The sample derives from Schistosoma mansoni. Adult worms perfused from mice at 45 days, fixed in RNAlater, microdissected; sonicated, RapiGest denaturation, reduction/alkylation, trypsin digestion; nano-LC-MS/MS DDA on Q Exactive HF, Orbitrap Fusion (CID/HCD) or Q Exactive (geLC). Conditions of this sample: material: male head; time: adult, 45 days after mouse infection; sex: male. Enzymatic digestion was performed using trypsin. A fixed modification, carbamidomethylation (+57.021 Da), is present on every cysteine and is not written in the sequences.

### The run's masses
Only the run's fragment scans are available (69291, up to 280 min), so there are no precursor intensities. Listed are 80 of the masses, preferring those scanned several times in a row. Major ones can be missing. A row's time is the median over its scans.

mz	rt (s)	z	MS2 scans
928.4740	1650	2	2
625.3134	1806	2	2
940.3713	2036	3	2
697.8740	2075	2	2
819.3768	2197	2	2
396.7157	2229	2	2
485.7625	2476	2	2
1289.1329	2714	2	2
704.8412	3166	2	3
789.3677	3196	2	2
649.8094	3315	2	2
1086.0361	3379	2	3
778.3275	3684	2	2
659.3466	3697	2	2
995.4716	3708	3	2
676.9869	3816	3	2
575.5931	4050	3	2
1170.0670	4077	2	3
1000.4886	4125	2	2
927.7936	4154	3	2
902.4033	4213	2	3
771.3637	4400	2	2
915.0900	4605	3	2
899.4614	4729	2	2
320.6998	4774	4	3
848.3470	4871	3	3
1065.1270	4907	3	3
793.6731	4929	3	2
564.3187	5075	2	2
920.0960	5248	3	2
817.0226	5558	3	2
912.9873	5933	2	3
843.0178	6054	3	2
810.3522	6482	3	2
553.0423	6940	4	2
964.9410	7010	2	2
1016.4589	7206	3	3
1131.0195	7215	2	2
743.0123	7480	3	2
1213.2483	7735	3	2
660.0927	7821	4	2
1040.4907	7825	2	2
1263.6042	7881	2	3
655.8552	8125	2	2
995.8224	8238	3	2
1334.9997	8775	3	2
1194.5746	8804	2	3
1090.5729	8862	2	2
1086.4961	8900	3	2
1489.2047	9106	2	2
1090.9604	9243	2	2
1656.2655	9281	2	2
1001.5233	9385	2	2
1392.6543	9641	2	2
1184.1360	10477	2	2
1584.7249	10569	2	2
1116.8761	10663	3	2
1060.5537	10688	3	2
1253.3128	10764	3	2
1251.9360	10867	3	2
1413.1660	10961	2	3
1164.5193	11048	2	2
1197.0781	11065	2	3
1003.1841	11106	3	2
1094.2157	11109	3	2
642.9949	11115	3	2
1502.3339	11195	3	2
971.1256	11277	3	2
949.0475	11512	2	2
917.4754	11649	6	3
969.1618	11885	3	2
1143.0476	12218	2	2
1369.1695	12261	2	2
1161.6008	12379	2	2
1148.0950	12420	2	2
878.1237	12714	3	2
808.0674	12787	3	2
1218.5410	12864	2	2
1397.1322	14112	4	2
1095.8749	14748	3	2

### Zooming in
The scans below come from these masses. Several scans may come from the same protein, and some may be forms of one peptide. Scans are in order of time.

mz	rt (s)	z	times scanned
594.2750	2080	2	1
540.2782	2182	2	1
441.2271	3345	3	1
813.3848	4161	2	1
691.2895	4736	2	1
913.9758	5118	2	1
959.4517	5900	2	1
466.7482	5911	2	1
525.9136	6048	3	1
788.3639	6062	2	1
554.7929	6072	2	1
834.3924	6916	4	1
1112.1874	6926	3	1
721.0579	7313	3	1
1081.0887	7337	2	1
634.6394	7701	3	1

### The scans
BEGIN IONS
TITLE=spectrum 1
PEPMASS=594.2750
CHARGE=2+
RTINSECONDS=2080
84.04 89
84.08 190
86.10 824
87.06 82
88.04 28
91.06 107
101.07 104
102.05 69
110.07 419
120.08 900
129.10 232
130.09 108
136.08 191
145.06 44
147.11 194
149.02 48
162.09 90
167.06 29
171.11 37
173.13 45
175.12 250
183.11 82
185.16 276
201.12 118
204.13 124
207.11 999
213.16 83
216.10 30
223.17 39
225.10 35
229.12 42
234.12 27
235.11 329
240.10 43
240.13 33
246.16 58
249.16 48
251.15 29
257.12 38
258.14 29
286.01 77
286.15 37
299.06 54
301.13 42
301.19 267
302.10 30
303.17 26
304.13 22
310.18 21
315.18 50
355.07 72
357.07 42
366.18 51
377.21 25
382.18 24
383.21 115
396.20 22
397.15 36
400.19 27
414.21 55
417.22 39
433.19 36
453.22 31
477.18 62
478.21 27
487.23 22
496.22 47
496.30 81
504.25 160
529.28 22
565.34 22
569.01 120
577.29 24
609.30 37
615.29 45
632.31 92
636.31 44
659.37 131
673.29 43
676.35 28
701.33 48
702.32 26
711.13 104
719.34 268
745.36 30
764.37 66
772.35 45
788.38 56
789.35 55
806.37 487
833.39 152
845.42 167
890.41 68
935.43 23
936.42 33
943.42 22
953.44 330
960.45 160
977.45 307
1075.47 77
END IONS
Possible peptides: {"SFFSSQSNQR": "confident, 99%"}
Source protein: Putative cop-coated vesicle membrane protein P24 (Emp24/gp25l family) (G4VMT8)
Assignments: 84.04 -> imm Q-NH3 | 87.06 -> imm N | 101.07 -> imm Q | 120.08 -> imm F | 175.12 -> y1 | 207.11 -> a2 | 235.11 -> b2 | 286.15 -> y2-NH3 | 303.17 -> y2 | 382.18 -> b3 | 400.19 -> y3-NH3 | 417.22 -> y3 | 487.23 -> y4-NH3 | 504.25 -> y4 | 615.29 -> y5-NH3 | 632.31 -> y5 | 701.33 -> y6-H2O | 702.32 -> y6-NH3 | 719.34 -> y6 | 789.35 -> y7-NH3 | 806.37 -> y7 | 935.43 -> y8-H2O | 936.42 -> y8-NH3 | 953.44 -> y8

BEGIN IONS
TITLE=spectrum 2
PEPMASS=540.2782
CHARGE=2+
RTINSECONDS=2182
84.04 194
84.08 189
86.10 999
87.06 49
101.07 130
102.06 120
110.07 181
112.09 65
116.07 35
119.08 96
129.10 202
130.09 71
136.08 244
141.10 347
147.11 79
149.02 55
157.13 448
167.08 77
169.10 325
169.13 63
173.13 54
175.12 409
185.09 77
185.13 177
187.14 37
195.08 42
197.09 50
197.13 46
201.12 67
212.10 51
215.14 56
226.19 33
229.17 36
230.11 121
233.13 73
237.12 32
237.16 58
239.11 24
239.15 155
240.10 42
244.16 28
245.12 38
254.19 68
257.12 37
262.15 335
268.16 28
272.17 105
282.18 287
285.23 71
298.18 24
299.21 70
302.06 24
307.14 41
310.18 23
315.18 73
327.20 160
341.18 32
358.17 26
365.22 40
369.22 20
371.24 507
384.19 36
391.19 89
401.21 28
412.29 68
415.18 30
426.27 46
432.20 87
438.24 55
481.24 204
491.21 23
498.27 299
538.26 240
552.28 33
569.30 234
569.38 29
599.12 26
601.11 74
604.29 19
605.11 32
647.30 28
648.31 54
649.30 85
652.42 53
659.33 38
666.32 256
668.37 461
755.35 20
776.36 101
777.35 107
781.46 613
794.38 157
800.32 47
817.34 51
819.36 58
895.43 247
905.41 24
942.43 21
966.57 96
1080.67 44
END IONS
Possible peptides: {"ALTQQFESR": "confident, 99%"}
Source protein: Putative cop-coated vesicle membrane protein P24 (Emp24/gp25l family) (G4VMT8)
Assignments: 84.04 -> imm E-H2O | 86.10 -> imm L/I | 101.07 -> imm Q | 102.06 -> imm E | 112.09 -> imm R-NH3 | 157.13 -> a2 | 175.12 -> y1 | 185.13 -> b2 | 245.12 -> y2-NH3 | 262.15 -> y2 | 268.16 -> b3-H2O | 358.17 -> int(TQQ) | 391.19 -> y3 | 538.26 -> y4 | 648.31 -> y5-H2O | 649.30 -> y5-NH3 | 666.32 -> y5 | 776.36 -> y6-H2O | 777.35 -> y6-NH3 | 794.38 -> y6 | 895.43 -> y7

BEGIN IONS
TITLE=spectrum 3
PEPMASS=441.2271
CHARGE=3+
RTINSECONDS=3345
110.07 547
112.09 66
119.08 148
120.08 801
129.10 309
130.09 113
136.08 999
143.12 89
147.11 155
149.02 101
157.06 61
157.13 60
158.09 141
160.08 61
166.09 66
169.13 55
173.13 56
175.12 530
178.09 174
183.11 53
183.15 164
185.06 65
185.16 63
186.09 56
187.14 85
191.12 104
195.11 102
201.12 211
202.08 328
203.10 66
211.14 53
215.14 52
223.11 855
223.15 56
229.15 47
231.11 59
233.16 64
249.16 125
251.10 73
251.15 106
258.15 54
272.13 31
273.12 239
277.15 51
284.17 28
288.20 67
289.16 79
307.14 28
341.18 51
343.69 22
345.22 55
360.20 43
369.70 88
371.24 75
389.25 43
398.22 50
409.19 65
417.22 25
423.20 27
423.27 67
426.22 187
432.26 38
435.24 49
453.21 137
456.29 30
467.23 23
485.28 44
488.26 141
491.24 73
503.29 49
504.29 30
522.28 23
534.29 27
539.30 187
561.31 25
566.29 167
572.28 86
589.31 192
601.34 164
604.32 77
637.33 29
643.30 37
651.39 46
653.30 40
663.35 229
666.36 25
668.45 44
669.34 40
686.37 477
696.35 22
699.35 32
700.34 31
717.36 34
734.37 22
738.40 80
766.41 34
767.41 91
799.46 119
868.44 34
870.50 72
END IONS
Possible peptides: {"SYSNAIFLHNR": "confident, 99%"}
Source protein: Putative cop-coated vesicle membrane protein P24 (Emp24/gp25l family) (G4VMT8)
Assignments: 110.07 -> imm H | 112.09 -> imm R-NH3 | 120.08 -> imm F | 136.08 -> imm Y | 158.09 -> y1-NH3 | 175.12 -> y1 | 186.09 -> int(NA) | 202.08 -> int(SN) | 223.11 -> a2 | 223.15 -> int(LH-CO) | 251.10 -> b2 | 251.15 -> int(LH) | 272.13 -> y2-NH3 | 273.12 -> int(SNA) | 289.16 -> y2 | 343.69 -> y5 2+ | 398.22 -> int(FLH) | 409.19 -> y3-NH3 | 426.22 -> y3 | 522.28 -> y4-NH3 | 539.30 -> y4 | 686.37 -> y5 | 799.46 -> y6 | 870.50 -> y7

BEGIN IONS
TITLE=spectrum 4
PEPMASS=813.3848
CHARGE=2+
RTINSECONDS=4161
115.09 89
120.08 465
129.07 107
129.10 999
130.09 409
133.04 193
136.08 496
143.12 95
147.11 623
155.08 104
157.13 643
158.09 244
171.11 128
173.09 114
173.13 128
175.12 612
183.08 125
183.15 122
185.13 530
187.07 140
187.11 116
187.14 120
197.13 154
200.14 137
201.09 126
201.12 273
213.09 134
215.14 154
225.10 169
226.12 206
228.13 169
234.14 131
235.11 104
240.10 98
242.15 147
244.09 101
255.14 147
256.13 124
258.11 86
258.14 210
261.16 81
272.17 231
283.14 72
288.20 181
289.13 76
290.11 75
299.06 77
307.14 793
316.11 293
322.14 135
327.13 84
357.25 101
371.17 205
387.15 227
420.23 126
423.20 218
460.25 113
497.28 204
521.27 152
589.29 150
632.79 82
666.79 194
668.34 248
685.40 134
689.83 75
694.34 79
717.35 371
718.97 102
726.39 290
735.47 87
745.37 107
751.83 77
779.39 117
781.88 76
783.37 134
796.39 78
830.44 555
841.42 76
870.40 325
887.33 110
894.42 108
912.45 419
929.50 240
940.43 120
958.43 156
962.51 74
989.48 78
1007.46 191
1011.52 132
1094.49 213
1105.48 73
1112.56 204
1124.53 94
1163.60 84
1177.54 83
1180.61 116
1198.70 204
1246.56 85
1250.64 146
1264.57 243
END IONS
Possible peptides: {"AIISM(ox)SHSDFTLCK": "confident, 99%"}
Source protein: Eukaryotic translation initiation factor 3 subunit K (G4LUZ0)
Assignments: 120.08 -> imm F | 129.10 -> y1-H2O | 130.09 -> y1-NH3 | 133.04 -> imm C(cam) | 147.11 -> y1 | 157.13 -> a2 | 185.13 -> b2 | 289.13 -> y2-H2O | 290.11 -> y2-NH3 | 307.14 -> y2 | 420.23 -> y3 | 521.27 -> y4 | 668.34 -> y5 | 783.37 -> y6 | 870.40 -> y7 | 940.43 -> b9-H2O | 958.43 -> b9 | 1007.46 -> y8 | 1094.49 -> y9 | 1105.48 -> b10 | 1177.54 -> y10-CH4SO | 1264.57 -> y11-CH4SO

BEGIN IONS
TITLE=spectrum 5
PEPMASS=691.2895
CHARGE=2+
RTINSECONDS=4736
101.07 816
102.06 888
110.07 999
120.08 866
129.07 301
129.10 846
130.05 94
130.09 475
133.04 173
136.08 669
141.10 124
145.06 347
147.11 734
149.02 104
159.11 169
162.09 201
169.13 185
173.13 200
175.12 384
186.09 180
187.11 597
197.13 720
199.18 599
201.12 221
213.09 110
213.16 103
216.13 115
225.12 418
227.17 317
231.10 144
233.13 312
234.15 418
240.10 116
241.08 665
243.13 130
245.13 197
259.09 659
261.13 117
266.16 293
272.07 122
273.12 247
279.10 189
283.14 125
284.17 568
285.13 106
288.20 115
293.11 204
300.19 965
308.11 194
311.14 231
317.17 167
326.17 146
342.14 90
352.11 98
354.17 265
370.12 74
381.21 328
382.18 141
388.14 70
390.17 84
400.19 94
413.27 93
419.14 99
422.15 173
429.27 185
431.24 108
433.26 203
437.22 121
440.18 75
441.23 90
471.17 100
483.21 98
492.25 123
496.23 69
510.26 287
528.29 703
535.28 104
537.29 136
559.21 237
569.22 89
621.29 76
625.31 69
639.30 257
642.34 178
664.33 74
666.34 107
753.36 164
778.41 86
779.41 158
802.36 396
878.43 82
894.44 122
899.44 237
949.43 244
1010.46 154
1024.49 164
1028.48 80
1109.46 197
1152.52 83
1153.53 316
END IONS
Possible peptides: {"SGQCFYEEFSK": "confident, 99%"}
Source protein: Putative cop-coated vesicle membrane protein P24 (Emp24/gp25l family) (G4VMT8)
Assignments: 101.07 -> imm Q | 102.06 -> imm E | 120.08 -> imm F | 129.10 -> y1-H2O | 130.09 -> y1-NH3 | 133.04 -> imm C(cam) | 136.08 -> imm Y | 145.06 -> b2 | 147.11 -> y1 | 216.13 -> y2-H2O | 234.15 -> y2 | 273.12 -> b3 | 381.21 -> y3 | 422.15 -> int(YEE) | 440.18 -> int(FYE) | 471.17 -> int(CFY) | 492.25 -> y4-H2O | 510.26 -> y4 | 569.22 -> int(FYEE) | 621.29 -> y5-H2O | 639.30 -> y5 | 802.36 -> y6 | 949.43 -> y7 | 1109.46 -> y8

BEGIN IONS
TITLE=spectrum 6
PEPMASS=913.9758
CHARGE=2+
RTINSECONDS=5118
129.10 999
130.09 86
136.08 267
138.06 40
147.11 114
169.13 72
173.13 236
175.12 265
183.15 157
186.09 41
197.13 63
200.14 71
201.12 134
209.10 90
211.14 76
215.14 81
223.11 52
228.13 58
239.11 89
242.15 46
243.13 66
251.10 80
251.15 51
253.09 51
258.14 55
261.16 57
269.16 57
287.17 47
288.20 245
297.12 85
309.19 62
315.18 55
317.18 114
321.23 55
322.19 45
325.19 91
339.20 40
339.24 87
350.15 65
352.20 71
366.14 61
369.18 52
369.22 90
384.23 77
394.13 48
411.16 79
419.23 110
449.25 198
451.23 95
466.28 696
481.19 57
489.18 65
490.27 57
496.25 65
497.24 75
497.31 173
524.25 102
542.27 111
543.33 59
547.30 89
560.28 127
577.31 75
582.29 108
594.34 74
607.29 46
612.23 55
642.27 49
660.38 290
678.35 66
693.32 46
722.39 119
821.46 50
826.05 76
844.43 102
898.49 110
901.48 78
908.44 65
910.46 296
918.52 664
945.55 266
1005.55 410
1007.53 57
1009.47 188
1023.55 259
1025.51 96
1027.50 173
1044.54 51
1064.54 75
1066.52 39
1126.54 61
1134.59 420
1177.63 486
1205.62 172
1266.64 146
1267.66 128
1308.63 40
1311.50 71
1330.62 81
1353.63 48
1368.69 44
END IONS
Possible peptides: {"SAKPIPM(ox)STPQLHTVGF": "fairly confident, 90%"}
Source protein: Putative cop-coated vesicle membrane protein P24 (Emp24/gp25l family) (G4VMT8)
Assignments: 223.11 -> y2 | 269.16 -> b3-H2O | 287.17 -> b3 | 384.23 -> b4 | 497.31 -> b5 | 542.27 -> y5-H2O | 560.28 -> y5 | 898.49 -> y8 | 1266.64 -> y12-CH4SO | 1267.66 -> b12 | 1330.62 -> y12

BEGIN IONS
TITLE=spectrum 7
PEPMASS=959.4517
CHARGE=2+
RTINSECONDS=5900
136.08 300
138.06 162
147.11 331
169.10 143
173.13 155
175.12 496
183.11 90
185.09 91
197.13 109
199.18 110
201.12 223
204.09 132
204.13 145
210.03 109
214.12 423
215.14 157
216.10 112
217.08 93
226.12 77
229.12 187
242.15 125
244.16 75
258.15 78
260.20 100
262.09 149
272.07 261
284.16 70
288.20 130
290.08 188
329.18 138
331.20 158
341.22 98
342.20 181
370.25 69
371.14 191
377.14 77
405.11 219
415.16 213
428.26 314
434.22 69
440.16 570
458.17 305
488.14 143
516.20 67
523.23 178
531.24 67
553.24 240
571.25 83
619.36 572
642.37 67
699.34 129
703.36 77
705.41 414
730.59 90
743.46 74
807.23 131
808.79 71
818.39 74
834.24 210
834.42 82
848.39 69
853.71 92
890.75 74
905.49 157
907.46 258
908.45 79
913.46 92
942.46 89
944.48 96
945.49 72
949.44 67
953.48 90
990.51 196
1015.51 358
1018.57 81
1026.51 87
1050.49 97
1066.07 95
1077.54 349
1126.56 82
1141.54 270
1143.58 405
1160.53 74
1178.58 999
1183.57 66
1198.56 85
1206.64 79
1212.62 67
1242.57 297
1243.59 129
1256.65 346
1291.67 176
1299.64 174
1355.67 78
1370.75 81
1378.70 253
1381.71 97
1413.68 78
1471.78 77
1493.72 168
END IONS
Possible peptides: {"VNFDSITSM(ox)SDAFRPSK": "fairly confident, 90%"}
Source protein: Eukaryotic translation initiation factor 3 subunit K (G4LUZ0)
Assignments: 147.11 -> y1 | 214.12 -> b2 | 331.20 -> y3 | 705.41 -> y6 | 907.46 -> y8 | 990.51 -> y9-CH4SO | 1141.54 -> y10 | 1178.58 -> y11-CH4SO | 1242.57 -> y11 | 1291.67 -> y12-CH4SO | 1355.67 -> y12 | 1378.70 -> y13-CH4SO | 1493.72 -> y14-CH4SO
Likely co-fragmented peptide: CEDTISWLDVHQSAEK/2 at m/z 959.43, with 290.08 -> b2 | 405.11 -> b3 | 434.22 -> y4 | 699.34 -> y6 | 1299.64 -> y11

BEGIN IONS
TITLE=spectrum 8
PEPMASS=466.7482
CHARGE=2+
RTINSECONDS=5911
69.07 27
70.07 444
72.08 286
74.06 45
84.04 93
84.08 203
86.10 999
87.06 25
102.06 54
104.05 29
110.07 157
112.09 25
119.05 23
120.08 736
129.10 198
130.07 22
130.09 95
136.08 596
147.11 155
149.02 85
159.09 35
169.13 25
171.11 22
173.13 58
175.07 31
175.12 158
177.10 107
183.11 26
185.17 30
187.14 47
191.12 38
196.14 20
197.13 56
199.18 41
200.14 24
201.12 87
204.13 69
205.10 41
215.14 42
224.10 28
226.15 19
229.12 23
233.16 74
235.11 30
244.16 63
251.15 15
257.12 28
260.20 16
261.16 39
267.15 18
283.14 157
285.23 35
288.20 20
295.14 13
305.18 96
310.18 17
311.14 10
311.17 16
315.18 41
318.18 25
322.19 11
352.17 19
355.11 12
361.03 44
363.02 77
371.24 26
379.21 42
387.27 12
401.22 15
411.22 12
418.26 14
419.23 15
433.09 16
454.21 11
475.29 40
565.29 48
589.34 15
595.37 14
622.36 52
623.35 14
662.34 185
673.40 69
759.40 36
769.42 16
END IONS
Possible peptides: {"YFFGLTGK": "confident, 99%"}
Source protein: Putative basic fgf-repressed zic binding protein homolog (Zic3-binding protein) (G4VF91)
Assignments: 74.06 -> imm T | 84.08 -> imm K-NH3 | 86.10 -> imm L/I | 120.08 -> imm F | 129.10 -> y1-H2O | 130.09 -> y1-NH3 | 136.08 -> imm Y | 147.11 -> y1 | 171.11 -> int(GL) | 177.10 -> int(FG-CO) | 187.14 -> int(LT-CO) | 197.13 -> int(LT-H2O) | 201.12 -> y4-NH3 2+ | 204.13 -> y2 | 205.10 -> int(FG) | 215.14 -> int(LT) | 267.15 -> int(FF-CO) | 283.14 -> a2 | 295.14 -> int(FF) | 305.18 -> y3 | 311.14 -> b2 | 318.18 -> int(FGL) | 352.17 -> int(FFG) | 418.26 -> y4 | 419.23 -> int(FGLT) | 475.29 -> y5 | 622.36 -> y6 | 769.42 -> y7

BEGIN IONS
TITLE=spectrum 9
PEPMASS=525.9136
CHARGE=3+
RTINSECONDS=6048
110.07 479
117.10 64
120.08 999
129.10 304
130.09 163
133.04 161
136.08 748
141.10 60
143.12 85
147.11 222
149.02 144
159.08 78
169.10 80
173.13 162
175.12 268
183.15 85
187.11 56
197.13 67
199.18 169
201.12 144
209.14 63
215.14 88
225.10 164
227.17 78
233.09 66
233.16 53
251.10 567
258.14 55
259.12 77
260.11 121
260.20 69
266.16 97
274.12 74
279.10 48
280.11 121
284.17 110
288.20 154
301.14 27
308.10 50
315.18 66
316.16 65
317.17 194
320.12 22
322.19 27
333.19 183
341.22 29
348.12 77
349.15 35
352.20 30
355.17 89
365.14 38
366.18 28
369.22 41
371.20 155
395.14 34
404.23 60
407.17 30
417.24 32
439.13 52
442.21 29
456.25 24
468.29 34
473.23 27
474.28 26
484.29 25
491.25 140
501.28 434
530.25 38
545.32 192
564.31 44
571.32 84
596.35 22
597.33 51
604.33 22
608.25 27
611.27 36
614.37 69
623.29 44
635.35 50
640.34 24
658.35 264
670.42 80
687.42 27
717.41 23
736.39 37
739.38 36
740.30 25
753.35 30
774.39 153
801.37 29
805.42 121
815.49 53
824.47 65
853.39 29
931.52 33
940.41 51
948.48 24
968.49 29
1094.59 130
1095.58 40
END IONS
Possible peptides: {"VCFSNYFSSISHK": "confident, 99%"}
Source protein: Putative cop-coated vesicle membrane protein P24 (Emp24/gp25l family) (G4VMT8)
Assignments: 110.07 -> imm H | 120.08 -> imm F | 129.10 -> y1-H2O | 130.09 -> y1-NH3 | 133.04 -> imm C(cam) | 136.08 -> imm Y | 147.11 -> y1 | 260.11 -> b2 | 266.16 -> y2-H2O | 284.17 -> y2 | 349.15 -> int(FSN) | 365.14 -> int(SNY) | 371.20 -> y3 | 395.14 -> int(CFS) | 407.17 -> b3 | 484.29 -> y4 | 571.32 -> y5 | 608.25 -> b5 | 640.34 -> y6-H2O | 658.35 -> y6 | 805.42 -> y7 | 968.49 -> y8

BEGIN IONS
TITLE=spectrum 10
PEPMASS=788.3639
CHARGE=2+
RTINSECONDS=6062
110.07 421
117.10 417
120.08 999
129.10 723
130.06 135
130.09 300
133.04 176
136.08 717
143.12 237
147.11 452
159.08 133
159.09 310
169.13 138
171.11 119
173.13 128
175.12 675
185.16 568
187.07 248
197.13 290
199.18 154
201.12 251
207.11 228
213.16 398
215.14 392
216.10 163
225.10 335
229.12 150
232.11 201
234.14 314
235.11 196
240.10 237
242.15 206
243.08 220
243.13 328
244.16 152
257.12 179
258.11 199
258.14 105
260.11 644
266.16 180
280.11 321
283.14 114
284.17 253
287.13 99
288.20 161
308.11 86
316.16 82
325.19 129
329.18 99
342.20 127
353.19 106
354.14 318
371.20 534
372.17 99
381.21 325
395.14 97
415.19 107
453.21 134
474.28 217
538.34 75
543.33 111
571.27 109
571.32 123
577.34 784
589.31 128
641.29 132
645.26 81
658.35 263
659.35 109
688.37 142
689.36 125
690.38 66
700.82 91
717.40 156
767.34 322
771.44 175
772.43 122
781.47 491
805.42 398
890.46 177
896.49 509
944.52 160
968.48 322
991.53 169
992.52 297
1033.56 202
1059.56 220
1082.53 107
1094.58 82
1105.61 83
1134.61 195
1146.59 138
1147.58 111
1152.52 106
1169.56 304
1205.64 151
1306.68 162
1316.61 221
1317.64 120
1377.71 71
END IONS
The same neutral mass as scan 9, at another charge and at about the same time. The peaks in common include that scan's b2, y1, y2, y3, y5, y6, y7 and y8.
Possible peptides: {"VCFSNYFSSISHK": "confident, 99%"}
Source protein: Putative cop-coated vesicle membrane protein P24 (Emp24/gp25l family) (G4VMT8)
Assignments: 120.08 -> imm F | 129.10 -> y1-H2O | 130.09 -> y1-NH3 | 133.04 -> imm C(cam) | 136.08 -> imm Y | 147.11 -> y1 | 232.11 -> a2 | 260.11 -> b2 | 266.16 -> y2-H2O | 284.17 -> y2 | 371.20 -> y3 | 395.14 -> int(CFS) | 571.32 -> y5 | 658.35 -> y6 | 805.42 -> y7 | 968.48 -> y8 | 1082.53 -> y9 | 1169.56 -> y10 | 1316.61 -> y11
Likely co-fragmented peptide: SFHSDAVGWATATHDSGVHLLR/3 at m/z 788.72, with 175.12 -> y1 | 235.11 -> b2 | 288.20 -> y2 | 372.17 -> b3 | 538.34 -> y4 | 645.26 -> b6 | 781.47 -> y7 | 1033.56 -> y9 | 1134.61 -> y10 | 1205.64 -> y11

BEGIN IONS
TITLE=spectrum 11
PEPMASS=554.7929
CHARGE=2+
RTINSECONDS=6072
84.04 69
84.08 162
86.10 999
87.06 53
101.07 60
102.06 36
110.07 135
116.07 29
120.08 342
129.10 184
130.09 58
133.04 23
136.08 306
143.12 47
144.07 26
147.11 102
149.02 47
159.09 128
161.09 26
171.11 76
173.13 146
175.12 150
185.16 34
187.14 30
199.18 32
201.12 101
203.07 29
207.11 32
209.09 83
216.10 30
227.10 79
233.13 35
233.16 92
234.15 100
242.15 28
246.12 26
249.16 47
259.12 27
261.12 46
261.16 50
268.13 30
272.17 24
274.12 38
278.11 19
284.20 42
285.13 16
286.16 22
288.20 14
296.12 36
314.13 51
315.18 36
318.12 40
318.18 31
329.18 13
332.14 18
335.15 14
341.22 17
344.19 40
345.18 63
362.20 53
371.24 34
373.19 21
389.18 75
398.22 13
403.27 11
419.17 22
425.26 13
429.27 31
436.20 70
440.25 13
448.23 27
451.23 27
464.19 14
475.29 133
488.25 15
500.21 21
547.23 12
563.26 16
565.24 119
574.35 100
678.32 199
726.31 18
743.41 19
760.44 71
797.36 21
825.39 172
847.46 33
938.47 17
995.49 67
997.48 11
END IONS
Possible peptides: {"LGLFLETCR": "confident, 99%"}
Source protein: Eukaryotic translation initiation factor 3 subunit K (G4LUZ0)
Assignments: 84.04 -> imm E-H2O | 86.10 -> imm L/I | 102.06 -> imm E | 120.08 -> imm F | 133.04 -> imm C(cam) | 143.12 -> a2 | 171.11 -> b2 | 175.12 -> y1 | 274.12 -> y4-H2O 2+ | 284.20 -> b3 | 318.12 -> y2-NH3 | 318.18 -> int(GLF) | 335.15 -> y2 | 419.17 -> y3-NH3 | 436.20 -> y3 | 547.23 -> y4-H2O | 565.24 -> y4 | 678.32 -> y5 | 825.39 -> y6 | 938.47 -> y7 | 995.49 -> y8

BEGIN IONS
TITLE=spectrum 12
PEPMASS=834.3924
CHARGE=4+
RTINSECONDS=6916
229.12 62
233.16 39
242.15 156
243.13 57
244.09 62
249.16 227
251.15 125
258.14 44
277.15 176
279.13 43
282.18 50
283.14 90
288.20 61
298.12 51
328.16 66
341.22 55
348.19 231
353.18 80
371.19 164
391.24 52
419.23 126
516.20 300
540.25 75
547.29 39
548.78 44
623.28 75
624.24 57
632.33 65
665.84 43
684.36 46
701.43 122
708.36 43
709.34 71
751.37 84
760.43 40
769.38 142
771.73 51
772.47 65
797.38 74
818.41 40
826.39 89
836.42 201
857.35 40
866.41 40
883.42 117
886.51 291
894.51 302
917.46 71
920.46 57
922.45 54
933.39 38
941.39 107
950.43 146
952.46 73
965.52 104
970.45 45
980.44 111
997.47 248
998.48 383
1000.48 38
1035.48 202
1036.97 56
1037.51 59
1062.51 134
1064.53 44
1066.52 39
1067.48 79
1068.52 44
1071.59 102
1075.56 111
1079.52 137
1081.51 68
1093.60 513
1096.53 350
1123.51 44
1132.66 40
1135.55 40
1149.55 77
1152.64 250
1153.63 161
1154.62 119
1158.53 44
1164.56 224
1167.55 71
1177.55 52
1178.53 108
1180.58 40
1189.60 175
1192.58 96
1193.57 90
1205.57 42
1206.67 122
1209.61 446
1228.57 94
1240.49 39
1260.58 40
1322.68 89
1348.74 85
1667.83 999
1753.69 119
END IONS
Possible peptides: {"QLEWSETTDDADHDQQLILVNNHEENIK": "fairly confident, 90%"}
Source protein: Eukaryotic translation initiation factor 3 subunit K (G4LUZ0)
Assignments: 242.15 -> b2 | 328.16 -> int(VNN) | 353.18 -> b3-H2O | 371.19 -> b3 | 540.25 -> b4-NH3 | 548.78 -> y9 2+ | 632.33 -> y5 | 751.37 -> y6-H2O | 769.38 -> y6 | 857.35 -> b7-NH3 | 866.41 -> y7-NH3 | 883.42 -> y7 | 941.39 -> b16-H2O 2+ | 980.44 -> y8-NH3 | 997.47 -> y8 | 1079.52 -> y9-NH3 | 1096.53 -> y9 | 1180.58 -> y20 2+ | 1192.58 -> y10-NH3 | 1209.61 -> y10 | 1753.69 -> b15-H2O

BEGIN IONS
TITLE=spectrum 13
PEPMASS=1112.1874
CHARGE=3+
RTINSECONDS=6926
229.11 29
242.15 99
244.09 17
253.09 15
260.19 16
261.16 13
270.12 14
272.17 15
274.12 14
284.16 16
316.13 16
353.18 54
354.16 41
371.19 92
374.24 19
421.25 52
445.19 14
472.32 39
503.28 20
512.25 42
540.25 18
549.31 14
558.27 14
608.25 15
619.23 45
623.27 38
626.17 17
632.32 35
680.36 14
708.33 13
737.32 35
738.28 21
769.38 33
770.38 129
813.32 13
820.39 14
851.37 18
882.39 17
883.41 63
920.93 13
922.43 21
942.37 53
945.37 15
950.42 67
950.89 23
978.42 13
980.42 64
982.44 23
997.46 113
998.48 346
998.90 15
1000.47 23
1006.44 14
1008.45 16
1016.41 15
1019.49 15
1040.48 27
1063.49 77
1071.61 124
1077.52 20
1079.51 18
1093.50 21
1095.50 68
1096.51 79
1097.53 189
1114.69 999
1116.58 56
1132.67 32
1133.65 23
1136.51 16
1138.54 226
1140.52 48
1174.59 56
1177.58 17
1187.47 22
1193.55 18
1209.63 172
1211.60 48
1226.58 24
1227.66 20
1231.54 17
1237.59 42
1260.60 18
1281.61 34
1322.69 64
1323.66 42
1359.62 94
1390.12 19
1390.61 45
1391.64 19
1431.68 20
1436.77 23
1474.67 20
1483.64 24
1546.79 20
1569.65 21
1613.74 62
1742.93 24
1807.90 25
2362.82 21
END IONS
The same neutral mass as scan 12, at another charge and at about the same time. Shared peaks include scan 12's b2, b3, y5, y6, y7, y8, y9 and y10.
Possible peptides: {"QLEWSETTDDADHDQQLILVNNHEENIK": "fairly confident, 90%"}
Source protein: Eukaryotic translation initiation factor 3 subunit K (G4LUZ0)
Assignments: 242.15 -> b2 | 260.19 -> y2 | 353.18 -> b3-H2O | 354.16 -> b3-NH3 | 371.19 -> b3 | 374.24 -> y3 | 503.28 -> y4 | 540.25 -> b4-NH3 | 632.32 -> y5 | 769.38 -> y6 | 813.32 -> b14-H2O 2+ | 883.41 -> y7 | 980.42 -> y8-NH3 | 997.46 -> y8 | 1079.51 -> y9-NH3 | 1096.51 -> y9 | 1187.47 -> b10-H2O | 1209.63 -> y10 | 1226.58 -> b21 2+ | 1281.61 -> y22 2+ | 1322.69 -> y11 | 1546.79 -> y13-NH3

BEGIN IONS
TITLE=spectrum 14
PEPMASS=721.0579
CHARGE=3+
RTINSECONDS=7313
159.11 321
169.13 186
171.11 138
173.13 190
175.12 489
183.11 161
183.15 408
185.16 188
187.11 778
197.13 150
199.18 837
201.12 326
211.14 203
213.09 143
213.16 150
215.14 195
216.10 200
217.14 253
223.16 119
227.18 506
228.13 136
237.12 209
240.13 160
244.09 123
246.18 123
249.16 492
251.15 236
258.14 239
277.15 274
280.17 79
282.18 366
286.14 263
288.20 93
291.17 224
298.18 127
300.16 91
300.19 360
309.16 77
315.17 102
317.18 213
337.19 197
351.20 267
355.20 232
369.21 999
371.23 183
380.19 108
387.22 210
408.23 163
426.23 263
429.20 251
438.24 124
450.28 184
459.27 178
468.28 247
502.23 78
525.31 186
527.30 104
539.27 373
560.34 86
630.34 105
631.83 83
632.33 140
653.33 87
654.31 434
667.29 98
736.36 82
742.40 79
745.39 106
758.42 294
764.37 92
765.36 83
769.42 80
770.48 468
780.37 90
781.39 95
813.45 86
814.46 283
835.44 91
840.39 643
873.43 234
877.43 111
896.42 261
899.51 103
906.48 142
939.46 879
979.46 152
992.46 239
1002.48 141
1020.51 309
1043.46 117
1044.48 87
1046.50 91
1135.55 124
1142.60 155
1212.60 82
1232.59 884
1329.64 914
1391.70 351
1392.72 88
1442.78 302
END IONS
Possible peptides: {"YLIHLEHLNEEPLSQVVK": "fairly confident, 90%"}
Source protein: Eukaryotic translation initiation factor 3 subunit K (G4LUZ0)
Assignments: 173.13 -> y3 2+ | 246.18 -> y2 | 249.16 -> a2 | 277.15 -> b2 | 527.30 -> b4 | 560.34 -> y5 | 631.83 -> b10 2+ | 736.36 -> b12-NH3 2+ | 769.42 -> b6 | 770.48 -> y7 | 899.51 -> y8 | 906.48 -> b7 | 1142.60 -> y10 | 1391.70 -> b11 | 1392.72 -> y12

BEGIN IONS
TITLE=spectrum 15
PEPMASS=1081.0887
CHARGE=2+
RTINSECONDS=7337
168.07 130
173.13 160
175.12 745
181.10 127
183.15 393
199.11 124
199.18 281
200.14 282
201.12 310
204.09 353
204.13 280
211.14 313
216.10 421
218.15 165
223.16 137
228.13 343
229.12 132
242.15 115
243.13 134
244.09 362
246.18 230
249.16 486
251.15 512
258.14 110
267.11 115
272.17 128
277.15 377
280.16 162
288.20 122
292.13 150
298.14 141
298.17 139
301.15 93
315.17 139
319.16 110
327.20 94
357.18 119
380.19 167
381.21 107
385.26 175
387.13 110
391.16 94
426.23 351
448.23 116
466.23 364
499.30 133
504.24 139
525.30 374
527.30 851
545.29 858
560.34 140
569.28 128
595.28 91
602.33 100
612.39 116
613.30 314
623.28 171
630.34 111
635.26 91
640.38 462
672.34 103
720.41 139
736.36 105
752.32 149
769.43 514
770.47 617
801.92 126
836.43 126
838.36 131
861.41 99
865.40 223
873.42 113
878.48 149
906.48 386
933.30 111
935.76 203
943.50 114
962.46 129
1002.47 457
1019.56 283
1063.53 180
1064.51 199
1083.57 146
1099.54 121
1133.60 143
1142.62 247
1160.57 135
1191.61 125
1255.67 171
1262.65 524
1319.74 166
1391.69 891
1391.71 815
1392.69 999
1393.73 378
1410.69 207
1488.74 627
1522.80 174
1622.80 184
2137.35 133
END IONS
The same neutral mass as scan 14, in a different charge state and at about the same time. Recurring here: scan 14's b4, b6, b7, b11, y2, y5, y7 and y10.
Possible peptides: {"YLIHLEHLNEEPLSQVVK": "confident, 99%"}
Source protein: Eukaryotic translation initiation factor 3 subunit K (G4LUZ0)
Assignments: 246.18 -> y2 | 249.16 -> a2 | 277.15 -> b2 | 280.16 -> int(PLS-H2O) | 298.17 -> int(PLS) | 315.17 -> int(SQV) | 327.20 -> int(QVV) | 357.18 -> int(LNE) | 380.19 -> int(HLE) | 426.23 -> int(PLSQ) | 499.30 -> a4 | 525.30 -> int(PLSQV) | 527.30 -> b4 | 560.34 -> y5 | 640.38 -> b5 | 736.36 -> b12-NH3 2+ | 769.43 -> b6 | 770.47 -> y7 | 836.43 -> b14-NH3 2+ | 878.48 -> a7 | 906.48 -> b7 | 1019.56 -> b8 | 1133.60 -> b9 | 1142.62 -> y10 | 1255.67 -> y11 | 1262.65 -> b10 | 1391.69 -> b11 | 1392.69 -> b11 M+1 | 1488.74 -> b12

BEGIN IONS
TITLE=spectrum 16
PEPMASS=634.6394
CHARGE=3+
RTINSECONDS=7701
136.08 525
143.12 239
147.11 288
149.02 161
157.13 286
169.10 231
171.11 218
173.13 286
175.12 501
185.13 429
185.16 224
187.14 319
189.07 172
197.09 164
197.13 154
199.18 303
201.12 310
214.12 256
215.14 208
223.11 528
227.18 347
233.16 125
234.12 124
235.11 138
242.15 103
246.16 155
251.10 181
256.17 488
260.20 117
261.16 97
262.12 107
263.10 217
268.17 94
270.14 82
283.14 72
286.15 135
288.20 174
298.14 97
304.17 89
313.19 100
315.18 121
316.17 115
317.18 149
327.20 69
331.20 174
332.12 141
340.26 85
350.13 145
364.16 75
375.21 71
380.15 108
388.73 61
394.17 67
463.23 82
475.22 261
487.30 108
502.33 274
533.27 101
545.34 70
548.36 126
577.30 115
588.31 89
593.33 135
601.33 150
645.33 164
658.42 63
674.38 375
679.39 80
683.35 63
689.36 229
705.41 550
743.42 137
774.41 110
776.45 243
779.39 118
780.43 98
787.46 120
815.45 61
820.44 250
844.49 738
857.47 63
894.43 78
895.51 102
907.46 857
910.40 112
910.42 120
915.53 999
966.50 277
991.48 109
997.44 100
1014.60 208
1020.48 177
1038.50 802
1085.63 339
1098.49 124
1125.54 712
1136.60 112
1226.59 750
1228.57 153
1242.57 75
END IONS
Compared with scan 7, the neutral mass is about 15.99 Da lighter. Shared peaks include scan 7's b2, y1, y3, y6 and y8. Moved by the same mass: that scan's y10 to 1125.54, y11 to 1226.59.
Possible peptides: {"VNFDSITSMSDAFRPSK": "confident, 99%"}
Source protein: Eukaryotic translation initiation factor 3 subunit K (G4LUZ0)
Assignments: 147.11 -> y1 | 197.09 -> b2-NH3 | 214.12 -> b2 | 313.19 -> y3-H2O | 331.20 -> y3 | 332.12 -> int(FDS-H2O) | 350.13 -> int(FDS) | 375.21 -> int(AFR) | 487.30 -> y4 | 705.41 -> y6 | 820.44 -> y7 | 907.46 -> y8 | 1038.50 -> y9 | 1125.54 -> y10 | 1226.59 -> y11

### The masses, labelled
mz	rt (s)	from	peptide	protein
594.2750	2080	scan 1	SFFSSQSNQR	Putative cop-coated vesicle membrane protein P24 (Emp24/gp25l family) (G4VMT8)
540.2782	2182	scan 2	ALTQQFESR	Putative cop-coated vesicle membrane protein P24 (Emp24/gp25l family) (G4VMT8)
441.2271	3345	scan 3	SYSNAIFLHNR	Putative cop-coated vesicle membrane protein P24 (Emp24/gp25l family) (G4VMT8)
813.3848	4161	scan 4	AIISM(ox)SHSDFTLCK	Eukaryotic translation initiation factor 3 subunit K (G4LUZ0)
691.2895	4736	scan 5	SGQCFYEEFSK	Putative cop-coated vesicle membrane protein P24 (Emp24/gp25l family) (G4VMT8)
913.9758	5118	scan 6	SAKPIPM(ox)STPQLHTVGF	Putative cop-coated vesicle membrane protein P24 (Emp24/gp25l family) (G4VMT8)
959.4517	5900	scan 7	VNFDSITSM(ox)SDAFRPSK	Eukaryotic translation initiation factor 3 subunit K (G4LUZ0)
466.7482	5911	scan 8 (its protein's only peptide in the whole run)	YFFGLTGK	Putative basic fgf-repressed zic binding protein homolog (Zic3-binding protein) (G4VF91) (rests on one peptide)
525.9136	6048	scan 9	VCFSNYFSSISHK	Putative cop-coated vesicle membrane protein P24 (Emp24/gp25l family) (G4VMT8)
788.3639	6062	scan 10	VCFSNYFSSISHK	Putative cop-coated vesicle membrane protein P24 (Emp24/gp25l family) (G4VMT8)
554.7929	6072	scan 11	LGLFLETCR	Eukaryotic translation initiation factor 3 subunit K (G4LUZ0)
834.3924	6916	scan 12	QLEWSETTDDADHDQQLILVNNHEENIK	Eukaryotic translation initiation factor 3 subunit K (G4LUZ0)
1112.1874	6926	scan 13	QLEWSETTDDADHDQQLILVNNHEENIK	Eukaryotic translation initiation factor 3 subunit K (G4LUZ0)
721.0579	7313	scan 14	YLIHLEHLNEEPLSQVVK	Eukaryotic translation initiation factor 3 subunit K (G4LUZ0)
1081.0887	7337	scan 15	YLIHLEHLNEEPLSQVVK	Eukaryotic translation initiation factor 3 subunit K (G4LUZ0)
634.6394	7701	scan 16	VNFDSITSMSDAFRPSK	Eukaryotic translation initiation factor 3 subunit K (G4LUZ0)

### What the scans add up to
- Scans 1, 2, 3, 5, 6, 9 and 10: 6 peptides of Putative cop-coated vesicle membrane protein P24 (Emp24/gp25l family) (G4VMT8). These scans cover residues 27-37, 90-102, 142-150, 156-166 and 191-217 of its 217 residues.
- Scans 4, 7, 11, 12, 13, 14, 15 and 16: 5 peptides of Eukaryotic translation initiation factor 3 subunit K (G4LUZ0). These scans cover residues 69-109, 171-198 and 206-222 of its 242 residues.